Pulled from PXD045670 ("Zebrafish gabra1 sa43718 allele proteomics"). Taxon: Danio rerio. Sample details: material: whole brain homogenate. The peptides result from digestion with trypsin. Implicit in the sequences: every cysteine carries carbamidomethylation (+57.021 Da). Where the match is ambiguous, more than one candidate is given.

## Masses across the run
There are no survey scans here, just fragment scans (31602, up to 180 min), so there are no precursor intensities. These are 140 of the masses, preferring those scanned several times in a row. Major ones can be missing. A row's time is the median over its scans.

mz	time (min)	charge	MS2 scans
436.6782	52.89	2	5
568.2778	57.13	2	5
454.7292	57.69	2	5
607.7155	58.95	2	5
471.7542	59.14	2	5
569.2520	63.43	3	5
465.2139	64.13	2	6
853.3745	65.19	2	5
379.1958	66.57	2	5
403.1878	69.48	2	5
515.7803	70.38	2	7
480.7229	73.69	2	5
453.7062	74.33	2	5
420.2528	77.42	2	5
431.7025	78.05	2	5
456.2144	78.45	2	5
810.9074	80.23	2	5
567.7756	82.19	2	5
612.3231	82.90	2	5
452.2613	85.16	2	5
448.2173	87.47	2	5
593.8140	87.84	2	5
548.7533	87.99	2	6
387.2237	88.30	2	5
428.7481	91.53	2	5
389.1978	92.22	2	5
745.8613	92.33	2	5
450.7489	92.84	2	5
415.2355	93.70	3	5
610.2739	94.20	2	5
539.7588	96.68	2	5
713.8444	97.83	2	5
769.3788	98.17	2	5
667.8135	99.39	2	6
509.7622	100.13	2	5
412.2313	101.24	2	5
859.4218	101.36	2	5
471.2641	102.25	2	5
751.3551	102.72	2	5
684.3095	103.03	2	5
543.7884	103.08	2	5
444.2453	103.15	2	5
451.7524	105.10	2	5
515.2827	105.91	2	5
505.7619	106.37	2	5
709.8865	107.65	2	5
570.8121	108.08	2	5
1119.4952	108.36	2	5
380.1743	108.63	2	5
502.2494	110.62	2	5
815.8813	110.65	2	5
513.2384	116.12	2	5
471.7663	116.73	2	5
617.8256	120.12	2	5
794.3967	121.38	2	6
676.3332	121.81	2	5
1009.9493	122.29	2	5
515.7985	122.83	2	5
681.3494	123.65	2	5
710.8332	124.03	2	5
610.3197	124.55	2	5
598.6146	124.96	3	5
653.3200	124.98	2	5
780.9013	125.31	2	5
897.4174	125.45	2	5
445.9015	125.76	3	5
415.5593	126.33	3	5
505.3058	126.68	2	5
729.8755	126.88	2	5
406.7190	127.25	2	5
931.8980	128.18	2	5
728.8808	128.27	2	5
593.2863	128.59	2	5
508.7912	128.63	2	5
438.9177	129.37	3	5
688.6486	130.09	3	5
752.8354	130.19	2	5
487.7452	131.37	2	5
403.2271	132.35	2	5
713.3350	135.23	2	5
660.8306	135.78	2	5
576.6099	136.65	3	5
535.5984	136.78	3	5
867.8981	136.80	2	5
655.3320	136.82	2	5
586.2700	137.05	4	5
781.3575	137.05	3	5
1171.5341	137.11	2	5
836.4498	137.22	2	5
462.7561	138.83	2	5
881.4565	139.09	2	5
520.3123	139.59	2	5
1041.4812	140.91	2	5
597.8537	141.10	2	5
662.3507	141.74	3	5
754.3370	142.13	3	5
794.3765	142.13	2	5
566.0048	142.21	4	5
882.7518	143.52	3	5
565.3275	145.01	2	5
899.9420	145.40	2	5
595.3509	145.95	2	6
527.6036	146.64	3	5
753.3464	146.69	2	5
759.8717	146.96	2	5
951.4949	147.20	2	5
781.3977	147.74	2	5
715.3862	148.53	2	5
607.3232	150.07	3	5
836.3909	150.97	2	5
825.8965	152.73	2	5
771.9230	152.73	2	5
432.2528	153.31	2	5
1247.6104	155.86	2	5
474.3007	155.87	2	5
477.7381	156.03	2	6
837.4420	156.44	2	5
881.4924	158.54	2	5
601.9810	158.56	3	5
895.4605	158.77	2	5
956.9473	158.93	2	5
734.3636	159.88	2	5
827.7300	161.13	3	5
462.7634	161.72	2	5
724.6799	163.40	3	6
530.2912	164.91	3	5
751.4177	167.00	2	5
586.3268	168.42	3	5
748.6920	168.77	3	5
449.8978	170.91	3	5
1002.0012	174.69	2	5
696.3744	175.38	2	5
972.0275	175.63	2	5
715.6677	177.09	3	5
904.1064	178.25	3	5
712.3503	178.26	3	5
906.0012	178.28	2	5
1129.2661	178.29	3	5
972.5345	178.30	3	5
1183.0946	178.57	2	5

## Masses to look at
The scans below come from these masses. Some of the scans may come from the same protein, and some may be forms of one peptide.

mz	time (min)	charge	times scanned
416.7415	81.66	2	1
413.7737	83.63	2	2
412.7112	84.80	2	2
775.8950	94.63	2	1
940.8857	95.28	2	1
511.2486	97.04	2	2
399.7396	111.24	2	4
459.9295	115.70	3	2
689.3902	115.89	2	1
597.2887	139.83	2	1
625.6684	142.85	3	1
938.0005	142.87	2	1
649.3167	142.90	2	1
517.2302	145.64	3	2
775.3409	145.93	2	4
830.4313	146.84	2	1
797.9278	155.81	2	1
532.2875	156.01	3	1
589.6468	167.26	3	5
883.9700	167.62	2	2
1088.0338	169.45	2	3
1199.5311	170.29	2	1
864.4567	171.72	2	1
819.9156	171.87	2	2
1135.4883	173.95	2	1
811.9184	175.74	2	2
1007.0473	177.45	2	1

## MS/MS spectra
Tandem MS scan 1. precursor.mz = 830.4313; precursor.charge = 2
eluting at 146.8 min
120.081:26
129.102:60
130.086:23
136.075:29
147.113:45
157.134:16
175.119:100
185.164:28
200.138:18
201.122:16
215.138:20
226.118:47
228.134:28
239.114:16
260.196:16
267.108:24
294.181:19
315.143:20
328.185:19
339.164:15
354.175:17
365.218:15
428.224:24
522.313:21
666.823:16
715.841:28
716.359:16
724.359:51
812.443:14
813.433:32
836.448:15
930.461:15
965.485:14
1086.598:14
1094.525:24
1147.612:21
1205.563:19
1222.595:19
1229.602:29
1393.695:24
Peak identities: 147.113 is y1, 294.181 is y2, 365.218 is y3, 836.448 is y8, 965.485 is y9, 1094.525 is y10, 1222.595 is y11, 724.359 is y13^2+, 129.102 is y1-H2O, 130.086 is y1-NH3, 1205.563 is y11-NH3, 666.823 is y12-H2O^2+, 715.841 is y13-NH3^2+, 185.164 is a2, 354.175 is PQQ internal, 120.081 is imm(F)
Best hit: VIPQQEEGDVTVAFK [0.99]
Protein: Dynactin subunit 4 (dctn4, Q561T8)

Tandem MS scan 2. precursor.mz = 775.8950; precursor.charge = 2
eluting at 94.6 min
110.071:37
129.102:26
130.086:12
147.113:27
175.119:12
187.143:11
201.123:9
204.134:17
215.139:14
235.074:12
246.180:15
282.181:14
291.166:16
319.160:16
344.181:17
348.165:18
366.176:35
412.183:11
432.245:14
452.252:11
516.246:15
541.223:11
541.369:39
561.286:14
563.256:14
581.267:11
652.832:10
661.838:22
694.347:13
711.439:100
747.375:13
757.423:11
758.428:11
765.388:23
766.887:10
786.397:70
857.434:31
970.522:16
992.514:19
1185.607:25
Peak identities: 147.113 is y1, 246.180 is y2, 786.397 is y7, 857.434 is y8, 970.522 is y9, 1185.607 is y11, 661.838 is y12^2+, 366.176 is b3, 581.267 is b5, 694.347 is b6, 765.388 is b7, 129.102 is y1-H2O, 130.086 is y1-NH3, 652.832 is y12-H2O^2+, 348.165 is b3-H2O, 563.256 is b5-H2O, 747.375 is b7-H2O, 201.123 is a2, 766.887 is precursor-H2O^2+, 282.181 is LAP internal, 412.183 is PGQE internal, 541.223 is PGQEE internal, 110.071 is imm(H)
Best hit: EVHSQLAPGQEEVK [0.99]
Protein: Caveolae-associated protein 2b (cavin2b, F1R665)

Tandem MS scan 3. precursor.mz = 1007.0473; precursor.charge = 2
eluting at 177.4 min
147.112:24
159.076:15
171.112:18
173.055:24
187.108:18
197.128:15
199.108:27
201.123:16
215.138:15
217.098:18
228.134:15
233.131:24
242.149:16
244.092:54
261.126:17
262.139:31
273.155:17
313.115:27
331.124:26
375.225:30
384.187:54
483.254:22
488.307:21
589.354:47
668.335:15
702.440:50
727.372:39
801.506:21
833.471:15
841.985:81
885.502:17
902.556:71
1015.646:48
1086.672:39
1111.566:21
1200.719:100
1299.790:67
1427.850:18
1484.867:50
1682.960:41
Peak identities: 147.112 is y1, 262.139 is y2, 375.225 is y3, 488.307 is y4, 589.354 is y5, 702.440 is y6, 801.506 is y7, 902.556 is y8, 1015.646 is y9, 1086.672 is y10, 1200.719 is y11, 1299.790 is y12, 1427.850 is y13, 1484.867 is y14, 1682.960 is y16, 841.985 is y16^2+, 885.502 is y17^2+, 173.055 is b2, 244.092 is b3, 331.124 is b4, 833.471 is y16-NH3^2+, 313.115 is b4-H2O, 159.076 is AS internal, 171.112 is PT-CO internal, 197.128 is IT-H2O internal, 199.108 is PT internal, 201.123 is TV internal, 215.138 is IT internal, 228.134 is QV internal, 384.187 is PTGQ internal, 483.254 is PTGQV internal
Best hit: DGASPTGQVNAITVLTLLDK [0.99]
Protein: Caveolae-associated protein 2b (cavin2b, F1R665)

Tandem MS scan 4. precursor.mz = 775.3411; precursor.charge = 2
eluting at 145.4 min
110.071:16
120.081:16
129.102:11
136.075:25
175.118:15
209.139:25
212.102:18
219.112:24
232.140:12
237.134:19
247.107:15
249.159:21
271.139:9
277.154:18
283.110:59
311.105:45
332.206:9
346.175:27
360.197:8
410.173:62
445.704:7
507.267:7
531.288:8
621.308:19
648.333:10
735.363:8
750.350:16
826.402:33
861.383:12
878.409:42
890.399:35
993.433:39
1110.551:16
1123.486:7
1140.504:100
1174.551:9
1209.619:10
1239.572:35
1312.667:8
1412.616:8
Peak identities: 175.118 is y1, 232.140 is y2, 360.197 is y3, 507.267 is y4, 621.308 is y5, 750.350 is y6, 878.409 is y7, 993.433 is y8, 1140.504 is y9, 1239.572 is y10, 311.105 is b2, 410.173 is b3, 861.383 is y7-NH3, 1123.486 is y9-NH3, 247.107 is b2-CH4SO, 346.175 is b3-CH4SO, 283.110 is a2, 120.081 is imm(F), 136.075 is imm(Y)
Best hit: M(ox)YVFDQENFQGR [0.99]
Protein: Beta-crystallin B1 (crybb1l1, E7F8M1)

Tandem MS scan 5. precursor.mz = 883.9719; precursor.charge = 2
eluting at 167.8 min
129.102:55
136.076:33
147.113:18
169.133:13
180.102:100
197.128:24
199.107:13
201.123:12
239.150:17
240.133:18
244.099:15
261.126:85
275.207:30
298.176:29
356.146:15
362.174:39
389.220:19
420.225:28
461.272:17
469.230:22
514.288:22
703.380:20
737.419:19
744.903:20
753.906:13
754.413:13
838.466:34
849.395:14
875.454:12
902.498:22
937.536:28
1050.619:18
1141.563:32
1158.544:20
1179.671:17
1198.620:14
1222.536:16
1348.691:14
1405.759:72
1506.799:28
Peak identities: 147.113 is y1, 275.207 is y2, 461.272 is y4, 737.419 is y6, 838.466 is y7, 937.536 is y8, 1050.619 is y9, 1179.671 is y10, 1405.759 is y12, 703.380 is y12^2+, 1506.799 is y13, 753.906 is y13^2+, 261.126 is b2, 362.174 is b3, 129.102 is y1-H2O, 744.903 is y13-H2O^2+, 197.128 is b2-CH4SO, 298.176 is b3-CH4SO, 875.454 is precursor-NH3^2+, 199.107 is TP internal, 201.123 is VT internal, 356.146 is PEE internal, 469.230 is PEEI internal, 136.076 is imm(Y), 754.413 is y13^2+ isotope
Best hit: LM(ox)TPEEIVTYIADKK [0.90]
Protein: Acyl carrier protein (ndufab1b, F1QCE9)
Likely also present: QKYPYWPYKPVADL (2+), giving 420.225 is b3, 514.288 is y5, 902.498 is y8, 1348.691 is y11

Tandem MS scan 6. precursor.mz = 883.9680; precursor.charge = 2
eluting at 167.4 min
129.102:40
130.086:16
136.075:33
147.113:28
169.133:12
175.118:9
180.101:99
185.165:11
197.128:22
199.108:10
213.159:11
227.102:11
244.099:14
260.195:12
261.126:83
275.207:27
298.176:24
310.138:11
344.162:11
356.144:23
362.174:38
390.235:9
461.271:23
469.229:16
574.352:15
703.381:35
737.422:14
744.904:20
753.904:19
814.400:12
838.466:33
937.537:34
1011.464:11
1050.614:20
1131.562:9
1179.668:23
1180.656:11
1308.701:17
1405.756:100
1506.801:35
The same precursor as scan 5 and at about the same time. Recurring here: that scan's y7, y8, y9, y10, y12, y12^2+, y13 and y13^2+.
Peak identities: 147.113 is y1, 275.207 is y2, 390.235 is y3, 461.271 is y4, 574.352 is y5, 737.422 is y6, 838.466 is y7, 937.537 is y8, 1050.614 is y9, 1179.668 is y10, 1308.701 is y11, 1405.756 is y12, 703.381 is y12^2+, 1506.801 is y13, 753.904 is y13^2+, 261.126 is b2, 362.174 is b3, 129.102 is y1-H2O, 130.086 is y1-NH3, 744.904 is y13-H2O^2+, 197.128 is b2-CH4SO, 298.176 is b3-CH4SO, 344.162 is b3-H2O, 185.165 is IV-CO internal, 199.108 is TP internal, 213.159 is IV internal, 227.102 is PE internal, 356.144 is PEE internal, 469.229 is PEEI internal, 136.075 is imm(Y)
Best hit: LM(ox)TPEEIVTYIADKK [0.99]
Protein: Acyl carrier protein (ndufab1b, F1QCE9)

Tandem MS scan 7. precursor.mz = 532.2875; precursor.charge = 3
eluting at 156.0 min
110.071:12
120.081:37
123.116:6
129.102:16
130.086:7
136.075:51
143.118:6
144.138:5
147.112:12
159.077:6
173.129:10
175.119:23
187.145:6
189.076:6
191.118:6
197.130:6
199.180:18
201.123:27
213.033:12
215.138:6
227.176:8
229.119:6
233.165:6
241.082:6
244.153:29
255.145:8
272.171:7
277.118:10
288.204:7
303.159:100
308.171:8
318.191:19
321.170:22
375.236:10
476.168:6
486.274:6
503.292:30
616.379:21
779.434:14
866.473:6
Peak identities: 175.119 is y1, 288.204 is y2, 375.236 is y3, 503.292 is y4, 616.379 is y5, 779.434 is y6, 866.473 is y7, 227.176 is b2, 486.274 is y4-NH3, 199.180 is a2, 136.075 is imm(Y)
Best hit: LLSAQESSYLQSLR [0.99]
Protein: Fibulin-7 (LOC100330861, A0A8M1RE66)

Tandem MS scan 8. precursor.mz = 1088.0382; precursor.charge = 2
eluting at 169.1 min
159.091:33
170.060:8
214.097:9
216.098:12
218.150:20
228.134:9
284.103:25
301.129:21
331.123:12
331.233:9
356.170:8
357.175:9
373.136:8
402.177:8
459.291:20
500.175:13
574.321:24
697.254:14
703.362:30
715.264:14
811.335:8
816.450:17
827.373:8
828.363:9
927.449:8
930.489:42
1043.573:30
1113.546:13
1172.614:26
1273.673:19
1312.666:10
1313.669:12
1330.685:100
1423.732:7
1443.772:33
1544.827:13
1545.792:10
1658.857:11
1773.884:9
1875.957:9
Peak identities: 218.150 is y2, 331.233 is y3, 459.291 is y4, 574.321 is y5, 703.362 is y6, 816.450 is y7, 930.489 is y8, 1043.573 is y9, 1172.614 is y10, 1273.673 is y11, 1330.685 is y12, 1443.772 is y13, 1544.827 is y14, 1658.857 is y15, 1773.884 is y16, 301.129 is b2, 402.177 is b3, 1312.666 is y12-H2O, 1313.669 is y12-NH3, 284.103 is b2-NH3, 500.175 is b4-NH3, 715.264 is b6-NH3, 827.373 is b7-H2O, 216.098 is NT internal, 228.134 is IN internal, 331.123 is NTD internal, 357.175 is EIN internal, 373.136 is EDQ internal, 159.091 is imm(W)
Best hit: WNTDNTLGTEINIEDQIAK [0.90]
Protein: Non-selective voltage-gated ion channel VDAC2 (vdac2, Q8AWD0)

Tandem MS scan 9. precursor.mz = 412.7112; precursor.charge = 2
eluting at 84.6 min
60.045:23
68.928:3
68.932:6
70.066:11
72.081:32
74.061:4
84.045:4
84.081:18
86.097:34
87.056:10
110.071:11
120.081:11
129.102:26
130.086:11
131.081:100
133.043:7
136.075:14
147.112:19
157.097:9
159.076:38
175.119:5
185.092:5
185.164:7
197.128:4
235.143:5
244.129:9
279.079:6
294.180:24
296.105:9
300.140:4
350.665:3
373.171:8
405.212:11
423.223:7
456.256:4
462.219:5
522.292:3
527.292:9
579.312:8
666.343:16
Peak identities: 147.112 is y1, 294.180 is y2, 423.223 is y3, 522.292 is y4, 579.312 is y5, 666.343 is y6, 159.076 is b2, 129.102 is y1-H2O, 130.086 is y1-NH3, 405.212 is y3-H2O, 60.045 is a1, 131.081 is a2, 157.097 is GV internal, 244.129 is SGV internal, 373.171 is SGVE internal, 72.081 is imm(V), 84.045 is imm(E-H2O), 84.081 is imm(K-NH3), 120.081 is imm(F)
Best hit: SASGVEFK [0.99]
Protein: Non-selective voltage-gated ion channel VDAC2 (vdac2, Q8AWD0)

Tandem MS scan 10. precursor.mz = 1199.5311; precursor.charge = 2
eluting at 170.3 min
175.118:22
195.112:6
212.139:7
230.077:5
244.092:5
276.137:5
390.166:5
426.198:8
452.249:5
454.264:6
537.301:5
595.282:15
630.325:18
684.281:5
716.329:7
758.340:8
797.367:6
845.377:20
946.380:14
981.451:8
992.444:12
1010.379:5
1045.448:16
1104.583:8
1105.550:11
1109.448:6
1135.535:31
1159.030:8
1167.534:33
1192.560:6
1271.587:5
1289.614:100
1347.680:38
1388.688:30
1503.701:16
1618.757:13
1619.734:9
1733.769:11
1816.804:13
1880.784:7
Peak identities: 175.118 is y1, 595.282 is y5, 758.340 is y6, 845.377 is y7, 992.444 is y8, 1192.560 is y10, 1289.614 is y11, 1388.688 is y12, 1503.701 is y13, 1733.769 is y15, 1880.784 is y16, 276.137 is b2, 1010.379 is b8, 1109.448 is b9, 1816.804 is y16-CH4SO, 212.139 is b2-CH4SO, 454.264 is b4-CH4SO, 716.329 is b6-CH4SO, 946.380 is b8-CH4SO, 1045.448 is b9-CH4SO, 1167.534 is precursor-CH4SO^2+, 390.166 is M(ox)EI internal
Best hit: KM(ox)EIM(ox)DDDVPSLFSYGFTDR [0.99]
Protein: Beta-crystallin B1 (crybb1l1, E7F8M1)

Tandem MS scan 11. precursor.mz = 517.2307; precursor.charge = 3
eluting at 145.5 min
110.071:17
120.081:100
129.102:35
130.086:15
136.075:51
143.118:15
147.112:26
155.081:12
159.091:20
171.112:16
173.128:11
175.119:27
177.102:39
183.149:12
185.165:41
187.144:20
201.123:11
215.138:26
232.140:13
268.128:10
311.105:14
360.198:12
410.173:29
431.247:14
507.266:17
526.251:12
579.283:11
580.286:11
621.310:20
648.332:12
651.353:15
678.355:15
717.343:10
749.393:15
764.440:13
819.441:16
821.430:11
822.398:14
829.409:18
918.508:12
Same neutral mass as scan 4, in a different charge state and at about the same time. The peaks in common include scan 4's b2, b3, y1, y2, y3, y4 and y5.
Peak identities: 175.119 is y1, 232.140 is y2, 360.198 is y3, 507.266 is y4, 621.310 is y5, 311.105 is b2, 410.173 is b3, 120.081 is imm(F), 136.075 is imm(Y)
Best hit: M(ox)YVFDQENFQGR [0.99]
Protein: Beta-crystallin B1 (crybb1l1, E7F8M1)

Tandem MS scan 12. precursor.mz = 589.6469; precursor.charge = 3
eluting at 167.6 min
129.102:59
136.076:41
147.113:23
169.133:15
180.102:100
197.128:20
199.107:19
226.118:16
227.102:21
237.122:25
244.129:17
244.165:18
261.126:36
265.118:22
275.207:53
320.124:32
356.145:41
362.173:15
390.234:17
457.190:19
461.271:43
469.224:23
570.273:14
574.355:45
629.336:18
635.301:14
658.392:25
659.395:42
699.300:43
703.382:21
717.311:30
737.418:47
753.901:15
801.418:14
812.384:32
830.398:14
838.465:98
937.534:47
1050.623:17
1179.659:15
Same neutral mass as scan 6, at another charge and at about the same time. The peaks in common include that scan's y5, y6, y7, y8, y9, y10, y12^2+ and y13^2+.
Peak identities: 147.113 is y1, 275.207 is y2, 390.234 is y3, 461.271 is y4, 574.355 is y5, 737.418 is y6, 838.465 is y7, 937.534 is y8, 1050.623 is y9, 1179.659 is y10, 703.382 is y12^2+, 753.901 is y13^2+, 261.126 is b2, 362.173 is b3, 717.311 is b6, 830.398 is b7, 129.102 is y1-H2O, 197.128 is b2-CH4SO, 699.300 is b6-H2O, 812.384 is b7-H2O, 199.107 is TP internal, 227.102 is PE internal, 237.122 is TY-CO internal, 244.129 is DK internal, 265.118 is TY internal, 356.145 is PEE internal, 457.190 is TPEE internal, 136.076 is imm(Y)
Best hit: LM(ox)TPEEIVTYIADKK [0.99]
Protein: Acyl carrier protein (ndufab1b, F1QCE9)

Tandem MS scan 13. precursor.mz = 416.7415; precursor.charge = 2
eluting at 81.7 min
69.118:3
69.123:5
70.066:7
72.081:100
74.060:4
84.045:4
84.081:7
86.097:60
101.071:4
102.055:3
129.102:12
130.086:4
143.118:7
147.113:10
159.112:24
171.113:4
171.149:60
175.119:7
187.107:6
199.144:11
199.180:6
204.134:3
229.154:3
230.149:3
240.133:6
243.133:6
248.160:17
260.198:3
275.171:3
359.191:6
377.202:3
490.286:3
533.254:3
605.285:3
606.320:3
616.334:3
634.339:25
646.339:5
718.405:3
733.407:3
Peak identities: 147.113 is y1, 248.160 is y2, 377.202 is y3, 490.286 is y4, 634.339 is y6, 733.407 is y7, 199.144 is b2, 129.102 is y1-H2O, 130.086 is y1-NH3, 230.149 is y2-H2O, 359.191 is y3-H2O, 616.334 is y6-H2O, 171.149 is a2, 243.133 is LE internal, 72.081 is imm(V), 74.060 is imm(T), 84.045 is imm(E-H2O), 84.081 is imm(K-NH3), 86.097 is imm(L/I), 102.055 is imm(E)
Best hit: VVGSLETK [0.99]
Protein: Non-selective voltage-gated ion channel VDAC2 (vdac2, Q8AWD0)

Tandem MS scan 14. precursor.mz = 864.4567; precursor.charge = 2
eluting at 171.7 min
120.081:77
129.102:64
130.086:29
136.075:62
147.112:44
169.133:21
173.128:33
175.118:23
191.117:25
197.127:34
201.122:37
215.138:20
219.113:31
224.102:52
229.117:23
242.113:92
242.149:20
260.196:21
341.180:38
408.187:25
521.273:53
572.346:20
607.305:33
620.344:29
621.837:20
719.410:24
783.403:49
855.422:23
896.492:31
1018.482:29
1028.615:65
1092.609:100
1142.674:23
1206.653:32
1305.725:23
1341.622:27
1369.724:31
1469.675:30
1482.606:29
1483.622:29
Peak identities: 147.112 is y1, 408.187 is y3, 521.273 is y4, 620.344 is y5, 783.403 is y6, 896.492 is y7, 1092.609 is y9, 1206.653 is y10, 1369.724 is y11, 129.102 is y1-H2O, 130.086 is y1-NH3, 719.410 is y6-CH4SO, 1028.615 is y9-CH4SO, 1305.725 is y11-CH4SO, 242.113 is b3-H2O, 341.180 is b4-H2O, 169.133 is PV-CO internal, 173.128 is TV-CO internal, 197.127 is PV internal, 201.122 is TV internal, 572.346 is PVIYV internal, 136.075 is imm(Y)
Best hit: ASTVYNPVIYVLM(ox)NK [0.99]
Protein: Opsin-1, short-wave-sensitive 2 (opn1sw2, Q9W6A8)

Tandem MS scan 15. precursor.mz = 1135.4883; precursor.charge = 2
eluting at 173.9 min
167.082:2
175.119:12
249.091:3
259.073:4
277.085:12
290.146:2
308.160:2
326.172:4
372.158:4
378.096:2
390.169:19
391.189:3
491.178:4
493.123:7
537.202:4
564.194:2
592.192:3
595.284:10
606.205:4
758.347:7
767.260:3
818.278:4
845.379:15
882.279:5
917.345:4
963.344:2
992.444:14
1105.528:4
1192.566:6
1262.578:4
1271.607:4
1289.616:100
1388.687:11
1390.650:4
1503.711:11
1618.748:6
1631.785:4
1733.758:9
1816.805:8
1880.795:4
Against scan 10, this peptide measures about 128.09 Da lighter. Shared peaks include scan 10's y7, y8, y10, y11, y12, y13, y15 and y16. Shifted by that mass: that scan's b8 to 882.279 (b7 here).
Peak identities: 175.119 is y1, 290.146 is y2, 391.189 is y3, 595.284 is y5, 758.347 is y6, 845.379 is y7, 992.444 is y8, 1105.528 is y9, 1192.566 is y10, 1289.616 is y11, 1388.687 is y12, 1503.711 is y13, 1618.748 is y14, 1733.758 is y15, 1880.795 is y16, 277.085 is b2, 390.169 is b3, 537.202 is b4, 767.260 is b6, 882.279 is b7, 1271.607 is y11-H2O, 1816.805 is y16-CH4SO, 259.073 is b2-H2O, 326.172 is b3-CH4SO, 372.158 is b3-H2O, 963.344 is b8-H2O, 249.091 is a2, 378.096 is M(ox)DD internal, 491.178 is IM(ox)DD internal, 493.123 is M(ox)DDD internal
Best hit: M(ox)EIM(ox)DDDVPSLFSYGFTDR [0.99]
Protein: Beta-crystallin B1 (crybb1l1, E7F8M1)

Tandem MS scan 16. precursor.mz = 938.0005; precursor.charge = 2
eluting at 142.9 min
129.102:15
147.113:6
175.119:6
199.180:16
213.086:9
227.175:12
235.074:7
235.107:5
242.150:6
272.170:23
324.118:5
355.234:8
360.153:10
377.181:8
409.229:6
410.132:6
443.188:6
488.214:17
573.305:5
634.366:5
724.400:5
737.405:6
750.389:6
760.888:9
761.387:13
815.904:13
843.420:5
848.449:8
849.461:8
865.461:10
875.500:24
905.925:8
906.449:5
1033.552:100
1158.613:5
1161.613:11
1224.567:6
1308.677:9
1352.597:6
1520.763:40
Peak identities: 175.119 is y1, 272.170 is y2, 409.229 is y3, 737.405 is y6, 865.461 is y8, 1033.552 is y10, 1161.613 is y11, 1308.677 is y12, 1520.763 is y14, 760.888 is y14^2+, 227.175 is b2, 355.234 is b3, 815.904 is y15-H2O^2+, 199.180 is a2, 213.086 is PD internal, 242.150 is LQ internal, 360.153 is PDF internal, 488.214 is QPDF internal, 761.387 is y14^2+ isotope
Best hit: LLQPDFQPAGASQLHPR [0.99]
Protein: Dynactin subunit 4 (dctn4, Q561T8)

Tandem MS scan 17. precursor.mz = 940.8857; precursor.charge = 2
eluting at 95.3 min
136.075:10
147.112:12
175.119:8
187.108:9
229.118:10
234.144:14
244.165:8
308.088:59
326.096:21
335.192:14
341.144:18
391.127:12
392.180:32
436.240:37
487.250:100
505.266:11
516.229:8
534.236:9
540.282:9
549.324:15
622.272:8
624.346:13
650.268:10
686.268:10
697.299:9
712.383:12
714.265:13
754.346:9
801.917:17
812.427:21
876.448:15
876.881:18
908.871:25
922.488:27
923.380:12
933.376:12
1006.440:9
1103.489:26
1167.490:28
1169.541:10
Peak identities: 147.112 is y1, 234.144 is y2, 933.376 is y8, 1167.490 is y10, 391.127 is b3, 714.265 is b5, 1006.440 is y9-CH4SO, 1103.489 is y10-CH4SO, 650.268 is b5-CH4SO, 686.268 is a5, 136.075 is imm(Y)
Best hit: DM(ox)QWHPHGCYTM(ox)ASK [0.90]
Protein: Beta-crystallin B1 (crybb1l1, E7F8M1)

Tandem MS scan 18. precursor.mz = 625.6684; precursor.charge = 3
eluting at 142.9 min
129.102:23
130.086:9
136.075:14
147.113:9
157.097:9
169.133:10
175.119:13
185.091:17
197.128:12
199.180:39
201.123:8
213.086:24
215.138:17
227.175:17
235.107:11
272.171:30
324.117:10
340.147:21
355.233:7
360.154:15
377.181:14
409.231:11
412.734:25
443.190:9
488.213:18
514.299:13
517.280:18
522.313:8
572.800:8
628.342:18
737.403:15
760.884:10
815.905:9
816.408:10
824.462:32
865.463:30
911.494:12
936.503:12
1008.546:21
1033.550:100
The same neutral mass as scan 16, in a different charge state and at about the same time. Recurring here: scan 16's b3, y1, y2, y3, y6, y8, y10 and y14^2+.
Peak identities: 175.119 is y1, 272.171 is y2, 409.231 is y3, 522.313 is y4, 737.403 is y6, 865.463 is y8, 936.503 is y9, 1033.550 is y10, 517.280 is y10^2+, 760.884 is y14^2+, 227.175 is b2, 355.233 is b3, 572.800 is y11-NH3^2+, 815.905 is y15-H2O^2+, 199.180 is a2, 185.091 is PD-CO internal, 213.086 is PD internal, 360.154 is PDF internal, 488.213 is QPDF internal, 816.408 is y15-H2O^2+ isotope
Best hit: LLQPDFQPAGASQLHPR [0.99]
Protein: Dynactin subunit 4 (dctn4, Q561T8)
Likely also present: ELPSPVNPELR (2+), giving 514.299 is y4, 628.342 is y5, 824.462 is y7, 911.494 is y8, 1008.546 is y9

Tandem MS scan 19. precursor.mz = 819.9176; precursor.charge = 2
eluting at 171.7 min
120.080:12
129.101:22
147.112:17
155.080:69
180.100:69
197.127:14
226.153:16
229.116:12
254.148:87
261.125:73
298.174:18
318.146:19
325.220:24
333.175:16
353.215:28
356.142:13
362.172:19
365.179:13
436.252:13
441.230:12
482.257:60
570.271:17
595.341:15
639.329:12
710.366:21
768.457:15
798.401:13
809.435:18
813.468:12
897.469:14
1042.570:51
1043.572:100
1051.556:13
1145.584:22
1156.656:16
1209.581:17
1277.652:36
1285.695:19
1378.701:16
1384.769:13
Relative to scan 12, this peptide measures about 128.10 Da lighter. Shared peaks include that scan's b2, b3 and y1. Moved by the same mass, divided by the ion's charge: scan 12's y4 to 333.175 (y3 here), y7 to 710.366 (y6 here), y8 to 809.435 (y7 here), y10 to 1051.556 (y9 here), y12^2+ to 639.329 (y11^2+ here).
Peak identities: 147.112 is y1, 333.175 is y3, 710.366 is y6, 809.435 is y7, 1051.556 is y9, 1277.652 is y11, 639.329 is y11^2+, 1378.701 is y12, 261.125 is b2, 362.172 is b3, 129.101 is y1-H2O, 197.127 is b2-CH4SO, 298.174 is b3-CH4SO, 356.142 is PEE internal
Best hit: LM(ox)TPEEIVTYIADK [0.99]
Protein: Acyl carrier protein (ndufab1b, F1QCE9)
Likely also present: PGVVEIPTLEELNVK (2+), giving 155.080 is b2, 254.148 is b3, 353.215 is b4, 482.257 is b5, 595.341 is b6, 1042.570 is y9

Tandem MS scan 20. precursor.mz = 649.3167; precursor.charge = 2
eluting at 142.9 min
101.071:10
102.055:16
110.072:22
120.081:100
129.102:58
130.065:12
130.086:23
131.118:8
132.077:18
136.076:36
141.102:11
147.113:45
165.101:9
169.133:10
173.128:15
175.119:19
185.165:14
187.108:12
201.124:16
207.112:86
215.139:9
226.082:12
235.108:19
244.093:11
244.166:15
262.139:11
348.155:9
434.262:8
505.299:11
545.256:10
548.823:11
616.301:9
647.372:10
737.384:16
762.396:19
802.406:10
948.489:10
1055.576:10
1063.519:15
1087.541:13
Peak identities: 147.113 is y1, 434.262 is y4, 505.299 is y5, 647.372 is y7, 762.396 is y8, 948.489 is y10, 1063.519 is y11, 235.108 is b2, 129.102 is y1-H2O, 130.086 is y1-NH3, 207.112 is a2, 173.128 is SL-CO internal, 187.108 is SV internal, 201.124 is SL internal, 120.081 is imm(F)
Best hit: SFDSVDAAASSLK [0.99]
Protein: Uncharacterized protein col6a3 isoform X1 (col6a3, A0AC58GGD6)

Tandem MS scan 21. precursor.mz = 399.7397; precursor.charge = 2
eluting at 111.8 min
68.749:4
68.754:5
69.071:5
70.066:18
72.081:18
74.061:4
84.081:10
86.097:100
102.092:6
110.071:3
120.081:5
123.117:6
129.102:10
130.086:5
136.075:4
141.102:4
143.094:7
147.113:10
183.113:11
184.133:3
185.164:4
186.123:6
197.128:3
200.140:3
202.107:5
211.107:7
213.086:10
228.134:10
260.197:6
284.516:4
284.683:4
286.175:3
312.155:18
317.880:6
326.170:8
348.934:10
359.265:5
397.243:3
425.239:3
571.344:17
Peak identities: 147.113 is y1, 260.197 is y2, 359.265 is y3, 571.344 is y5, 286.175 is y5^2+, 228.134 is b2, 129.102 is y1-H2O, 130.086 is y1-NH3, 211.107 is b2-NH3, 200.140 is a2, 213.086 is PD internal, 312.155 is PDV internal, 425.239 is PDVL internal, 70.066 is imm(P), 72.081 is imm(V), 84.081 is imm(K-NH3), 86.097 is imm(L/I)
Best hit: INPDVLK [0.98]
Protein: Acyl carrier protein (ndufab1b, F1QCE9)

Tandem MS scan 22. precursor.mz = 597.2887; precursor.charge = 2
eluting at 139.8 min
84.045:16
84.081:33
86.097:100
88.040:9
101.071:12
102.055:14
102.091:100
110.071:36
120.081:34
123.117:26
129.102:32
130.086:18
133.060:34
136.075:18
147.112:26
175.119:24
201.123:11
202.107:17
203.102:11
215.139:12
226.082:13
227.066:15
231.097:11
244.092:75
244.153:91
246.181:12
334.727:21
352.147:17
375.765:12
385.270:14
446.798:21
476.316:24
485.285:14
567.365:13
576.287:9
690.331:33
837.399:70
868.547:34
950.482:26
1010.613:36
Peak identities: 175.119 is y1, 576.287 is y4, 690.331 is y5, 837.399 is y6, 950.482 is y7, 244.092 is b2, 226.082 is b2-H2O, 227.066 is b2-NH3, 88.040 is a1, 84.045 is imm(Q-NH3), 86.097 is imm(L/I), 101.071 is imm(Q), 120.081 is imm(F)
Best hit: DQIFNCIQR [0.99]
Protein: Glutathione S-transferase 3, mitochondrial (mgst3b, A1A5Y1)

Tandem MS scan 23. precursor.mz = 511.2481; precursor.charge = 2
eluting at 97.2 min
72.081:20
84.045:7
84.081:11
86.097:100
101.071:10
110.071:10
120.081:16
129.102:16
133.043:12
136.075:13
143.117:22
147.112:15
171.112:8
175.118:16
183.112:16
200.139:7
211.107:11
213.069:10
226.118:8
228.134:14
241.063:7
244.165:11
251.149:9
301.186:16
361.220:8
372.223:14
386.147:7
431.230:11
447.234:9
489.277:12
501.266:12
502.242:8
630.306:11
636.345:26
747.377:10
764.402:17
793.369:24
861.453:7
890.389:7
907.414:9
Peak identities: 175.118 is y1, 361.220 is y3, 489.277 is y4, 636.345 is y5, 764.402 is y6, 861.453 is y7, 431.230 is y7^2+, 386.147 is b3, 747.377 is y6-NH3, 133.043 is a1, 502.242 is precursor-H2O^2+, 72.081 is imm(V), 84.045 is imm(Q-NH3), 101.071 is imm(Q), 120.081 is imm(F)
Best hit: CPQFQSVR [0.99]
Protein: Beta-crystallin B1 (crybb1l1, E7F8M1)
Likely also present: LNYEEAGPK (2+), giving 147.112 is y1, 228.134 is b2, 244.165 is y2, 301.186 is y3, 372.223 is y4, 501.266 is y5, 630.306 is y6, 793.369 is y7, 907.414 is y8

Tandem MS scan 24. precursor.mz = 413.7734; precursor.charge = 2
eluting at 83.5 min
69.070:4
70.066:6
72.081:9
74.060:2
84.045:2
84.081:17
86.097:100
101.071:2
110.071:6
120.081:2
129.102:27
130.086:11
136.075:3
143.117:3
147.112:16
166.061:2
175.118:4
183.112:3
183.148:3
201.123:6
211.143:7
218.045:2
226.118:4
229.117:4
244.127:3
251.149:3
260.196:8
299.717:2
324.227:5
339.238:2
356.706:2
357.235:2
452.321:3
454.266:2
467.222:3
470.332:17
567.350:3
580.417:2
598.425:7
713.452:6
Peak identities: 147.112 is y1, 260.196 is y2, 470.332 is y4, 598.425 is y5, 299.717 is y5^2+, 713.452 is y6, 357.235 is y6^2+, 229.117 is b2, 454.266 is b4, 567.350 is b5, 129.102 is y1-H2O, 130.086 is y1-NH3, 452.321 is y4-H2O, 201.123 is a2, 183.148 is PI-CO internal, 211.143 is PI internal, 244.127 is DK internal, 324.227 is PIL internal, 339.238 is KPI internal, 70.066 is imm(P), 84.081 is imm(K-NH3), 86.097 is imm(L/I)
Best hit: IDKPILK [0.90]
Protein: Large ribosomal subunit protein uL2 (rpl8, Q6P0V6)

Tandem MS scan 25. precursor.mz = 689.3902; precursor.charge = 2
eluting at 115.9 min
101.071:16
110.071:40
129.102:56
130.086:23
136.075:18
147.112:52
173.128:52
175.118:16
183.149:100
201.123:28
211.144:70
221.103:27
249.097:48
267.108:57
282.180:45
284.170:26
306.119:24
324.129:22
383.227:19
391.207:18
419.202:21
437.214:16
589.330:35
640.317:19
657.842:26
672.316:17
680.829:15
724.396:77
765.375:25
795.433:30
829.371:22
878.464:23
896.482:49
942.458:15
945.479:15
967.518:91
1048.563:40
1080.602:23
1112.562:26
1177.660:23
Peak identities: 147.112 is y1, 284.170 is y2, 724.396 is y6, 795.433 is y7, 896.482 is y8, 967.518 is y9, 1080.602 is y10, 1177.660 is y11, 589.330 is y11^2+, 201.123 is b2, 129.102 is y1-H2O, 130.086 is y1-NH3, 878.464 is y8-H2O, 173.128 is a2, 183.149 is PL-CO internal, 211.144 is PL internal, 282.180 is PLA internal, 383.227 is PLAT internal, 110.071 is imm(H)
Best hit: TVPLATAPITEHK [0.99]
Protein: Coatomer subunit gamma-2 (copg2, Q9PUE4)
Likely also present: EHGLIFM(ox)ETSAK (2+), giving 267.108 is b2, 324.129 is b3, 437.214 is b4, 829.371 is y7, 942.458 is y8, 1112.562 is y10

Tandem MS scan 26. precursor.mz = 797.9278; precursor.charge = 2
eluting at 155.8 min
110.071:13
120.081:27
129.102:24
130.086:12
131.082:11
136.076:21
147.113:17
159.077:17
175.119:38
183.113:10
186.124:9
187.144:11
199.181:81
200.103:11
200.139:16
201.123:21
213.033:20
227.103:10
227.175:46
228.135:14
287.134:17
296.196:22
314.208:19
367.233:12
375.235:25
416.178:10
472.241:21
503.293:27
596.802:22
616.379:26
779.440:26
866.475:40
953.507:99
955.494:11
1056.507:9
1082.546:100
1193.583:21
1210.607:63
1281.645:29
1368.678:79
The same neutral mass as scan 7, in a different charge state and at about the same time. Recurring here: scan 7's b2, y1, y3, y4, y5, y6 and y7.
Peak identities: 175.119 is y1, 375.235 is y3, 503.293 is y4, 616.379 is y5, 779.440 is y6, 866.475 is y7, 953.507 is y8, 1082.546 is y9, 1210.607 is y10, 1281.645 is y11, 1368.678 is y12, 227.175 is b2, 314.208 is b3, 1193.583 is y10-NH3, 596.802 is y10-H2O^2+, 296.196 is b3-H2O, 367.233 is b4-H2O, 199.181 is a2, 131.082 is SA-CO internal, 159.077 is SA internal, 183.113 is LS-H2O internal, 200.103 is AQ internal, 201.123 is LS internal, 287.134 is SAQ internal, 416.178 is SAQE internal, 136.076 is imm(Y)
Best hit: LLSAQESSYLQSLR [0.99]
Protein: Fibulin-7 (LOC100330861, A0A8M1RE66)

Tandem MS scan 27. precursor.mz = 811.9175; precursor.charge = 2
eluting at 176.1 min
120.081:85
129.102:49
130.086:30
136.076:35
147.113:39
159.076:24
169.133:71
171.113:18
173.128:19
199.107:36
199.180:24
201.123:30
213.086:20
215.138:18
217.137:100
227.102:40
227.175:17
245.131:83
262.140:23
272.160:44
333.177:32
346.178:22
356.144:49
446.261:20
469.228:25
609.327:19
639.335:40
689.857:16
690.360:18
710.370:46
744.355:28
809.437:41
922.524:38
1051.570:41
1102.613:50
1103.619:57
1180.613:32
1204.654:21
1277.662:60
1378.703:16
Compared with scan 19, this peptide measures about 16.00 Da lighter. The peaks in common include scan 19's y1, y3, y6, y7, y9, y11, y11^2+ and y12. Moved by the same mass: scan 19's b2 to 245.131, b3 to 346.178.
Peak identities: 147.113 is y1, 262.140 is y2, 333.177 is y3, 446.261 is y4, 609.327 is y5, 710.370 is y6, 809.437 is y7, 922.524 is y8, 1051.570 is y9, 1180.613 is y10, 1277.662 is y11, 639.335 is y11^2+, 1378.703 is y12, 689.857 is y12^2+, 245.131 is b2, 346.178 is b3, 129.102 is y1-H2O, 130.086 is y1-NH3, 217.137 is a2, 171.113 is TP-CO internal, 173.128 is VT-CO internal, 199.107 is TP internal, 201.123 is VT internal, 227.102 is PE internal, 356.144 is PEE internal, 469.228 is PEEI internal, 136.076 is imm(Y), 690.360 is y12^2+ isotope
Best hit: LMTPEEIVTYIADK [0.99]
Protein: Acyl carrier protein (ndufab1b, F1QCE9)

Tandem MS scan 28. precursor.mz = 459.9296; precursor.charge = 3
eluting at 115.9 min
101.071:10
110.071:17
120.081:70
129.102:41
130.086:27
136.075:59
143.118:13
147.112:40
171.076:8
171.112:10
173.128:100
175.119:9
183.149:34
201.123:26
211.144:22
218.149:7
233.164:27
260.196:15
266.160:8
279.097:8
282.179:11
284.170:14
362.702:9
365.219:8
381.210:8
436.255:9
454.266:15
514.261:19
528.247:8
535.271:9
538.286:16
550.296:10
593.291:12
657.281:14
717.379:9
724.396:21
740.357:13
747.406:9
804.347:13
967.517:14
Same neutral mass as scan 25, at another charge and at about the same time. The peaks in common include scan 25's b2, y1, y2, y6 and y9.
Peak identities: 147.112 is y1, 284.170 is y2, 514.261 is y4, 724.396 is y6, 362.702 is y6^2+, 967.517 is y9, 201.123 is b2, 129.102 is y1-H2O, 130.086 is y1-NH3, 266.160 is y2-H2O, 173.128 is a2, 282.179 is PLA internal, 454.266 is PLATA internal, 110.071 is imm(H)
Best hit: TVPLATAPITEHK [0.99]
Protein: Coatomer subunit gamma-2 (copg2, Q9PUE4)

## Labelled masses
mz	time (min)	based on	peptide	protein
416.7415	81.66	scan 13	VVGSLETK	vdac2
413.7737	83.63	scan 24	IDKPILK	rpl8
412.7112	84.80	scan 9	SASGVEFK	vdac2
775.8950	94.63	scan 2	EVHSQLAPGQEEVK	cavin2b
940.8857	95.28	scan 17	DM(ox)QWHPHGCYTM(ox)ASK	crybb1l1
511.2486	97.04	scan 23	CPQFQSVR	crybb1l1
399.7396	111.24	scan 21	INPDVLK	ndufab1b
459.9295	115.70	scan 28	TVPLATAPITEHK	copg2
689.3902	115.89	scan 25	TVPLATAPITEHK	copg2
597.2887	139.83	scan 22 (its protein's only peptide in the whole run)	DQIFNCIQR	mgst3b (rests on one peptide)
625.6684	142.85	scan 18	LLQPDFQPAGASQLHPR	dctn4
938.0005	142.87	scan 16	LLQPDFQPAGASQLHPR	dctn4
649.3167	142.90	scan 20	SFDSVDAAASSLK	col6a3
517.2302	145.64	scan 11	M(ox)YVFDQENFQGR	crybb1l1
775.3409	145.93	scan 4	M(ox)YVFDQENFQGR	crybb1l1
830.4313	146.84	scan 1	VIPQQEEGDVTVAFK	dctn4
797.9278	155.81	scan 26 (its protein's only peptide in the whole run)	LLSAQESSYLQSLR	Fibulin-7 (A0A8M1RE66) (rests on one peptide)
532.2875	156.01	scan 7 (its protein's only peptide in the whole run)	LLSAQESSYLQSLR	Fibulin-7 (A0A8M1RE66) (rests on one peptide)
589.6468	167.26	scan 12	LM(ox)TPEEIVTYIADKK	ndufab1b
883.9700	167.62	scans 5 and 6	LM(ox)TPEEIVTYIADKK	ndufab1b
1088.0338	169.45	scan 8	WNTDNTLGTEINIEDQIAK	vdac2
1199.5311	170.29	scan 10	KM(ox)EIM(ox)DDDVPSLFSYGFTDR	crybb1l1
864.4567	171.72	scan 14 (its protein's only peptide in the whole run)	ASTVYNPVIYVLM(ox)NK	opn1sw2 (rests on one peptide)
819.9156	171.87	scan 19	LM(ox)TPEEIVTYIADK	ndufab1b
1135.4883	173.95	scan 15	M(ox)EIM(ox)DDDVPSLFSYGFTDR	crybb1l1
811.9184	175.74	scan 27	LMTPEEIVTYIADK	ndufab1b
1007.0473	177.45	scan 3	DGASPTGQVNAITVLTLLDK	cavin2b

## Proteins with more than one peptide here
- Scans 1, 16 and 18: 2 peptides of Dynactin subunit 4 (dctn4, Q561T8). These scans cover residues 256-272 and 413-427 of its 467 residues.
- Scans 2 and 3: 2 peptides of Caveolae-associated protein 2b (cavin2b, F1R665). These scans cover residues 70-89 and 372-385 of its 474 residues.
- Scans 4, 10, 11, 15, 17 and 23: 5 peptides of Beta-crystallin B1 (crybb1l1, E7F8M1). These scans cover residues 32-43, 134-153, 194-201 and 205-219 of its 219 residues.
- Scans 5, 6, 12, 19, 21 and 27: 3 peptides of Acyl carrier protein (ndufab1b, F1QCE9). These scans cover residues 90-96 and 135-149 of its 153 residues.
- Scans 8, 9 and 13: 3 peptides of Non-selective voltage-gated ion channel VDAC2 (vdac2, Q8AWD0). These scans cover residues 35-42, 54-61 and 75-93 of its 283 residues.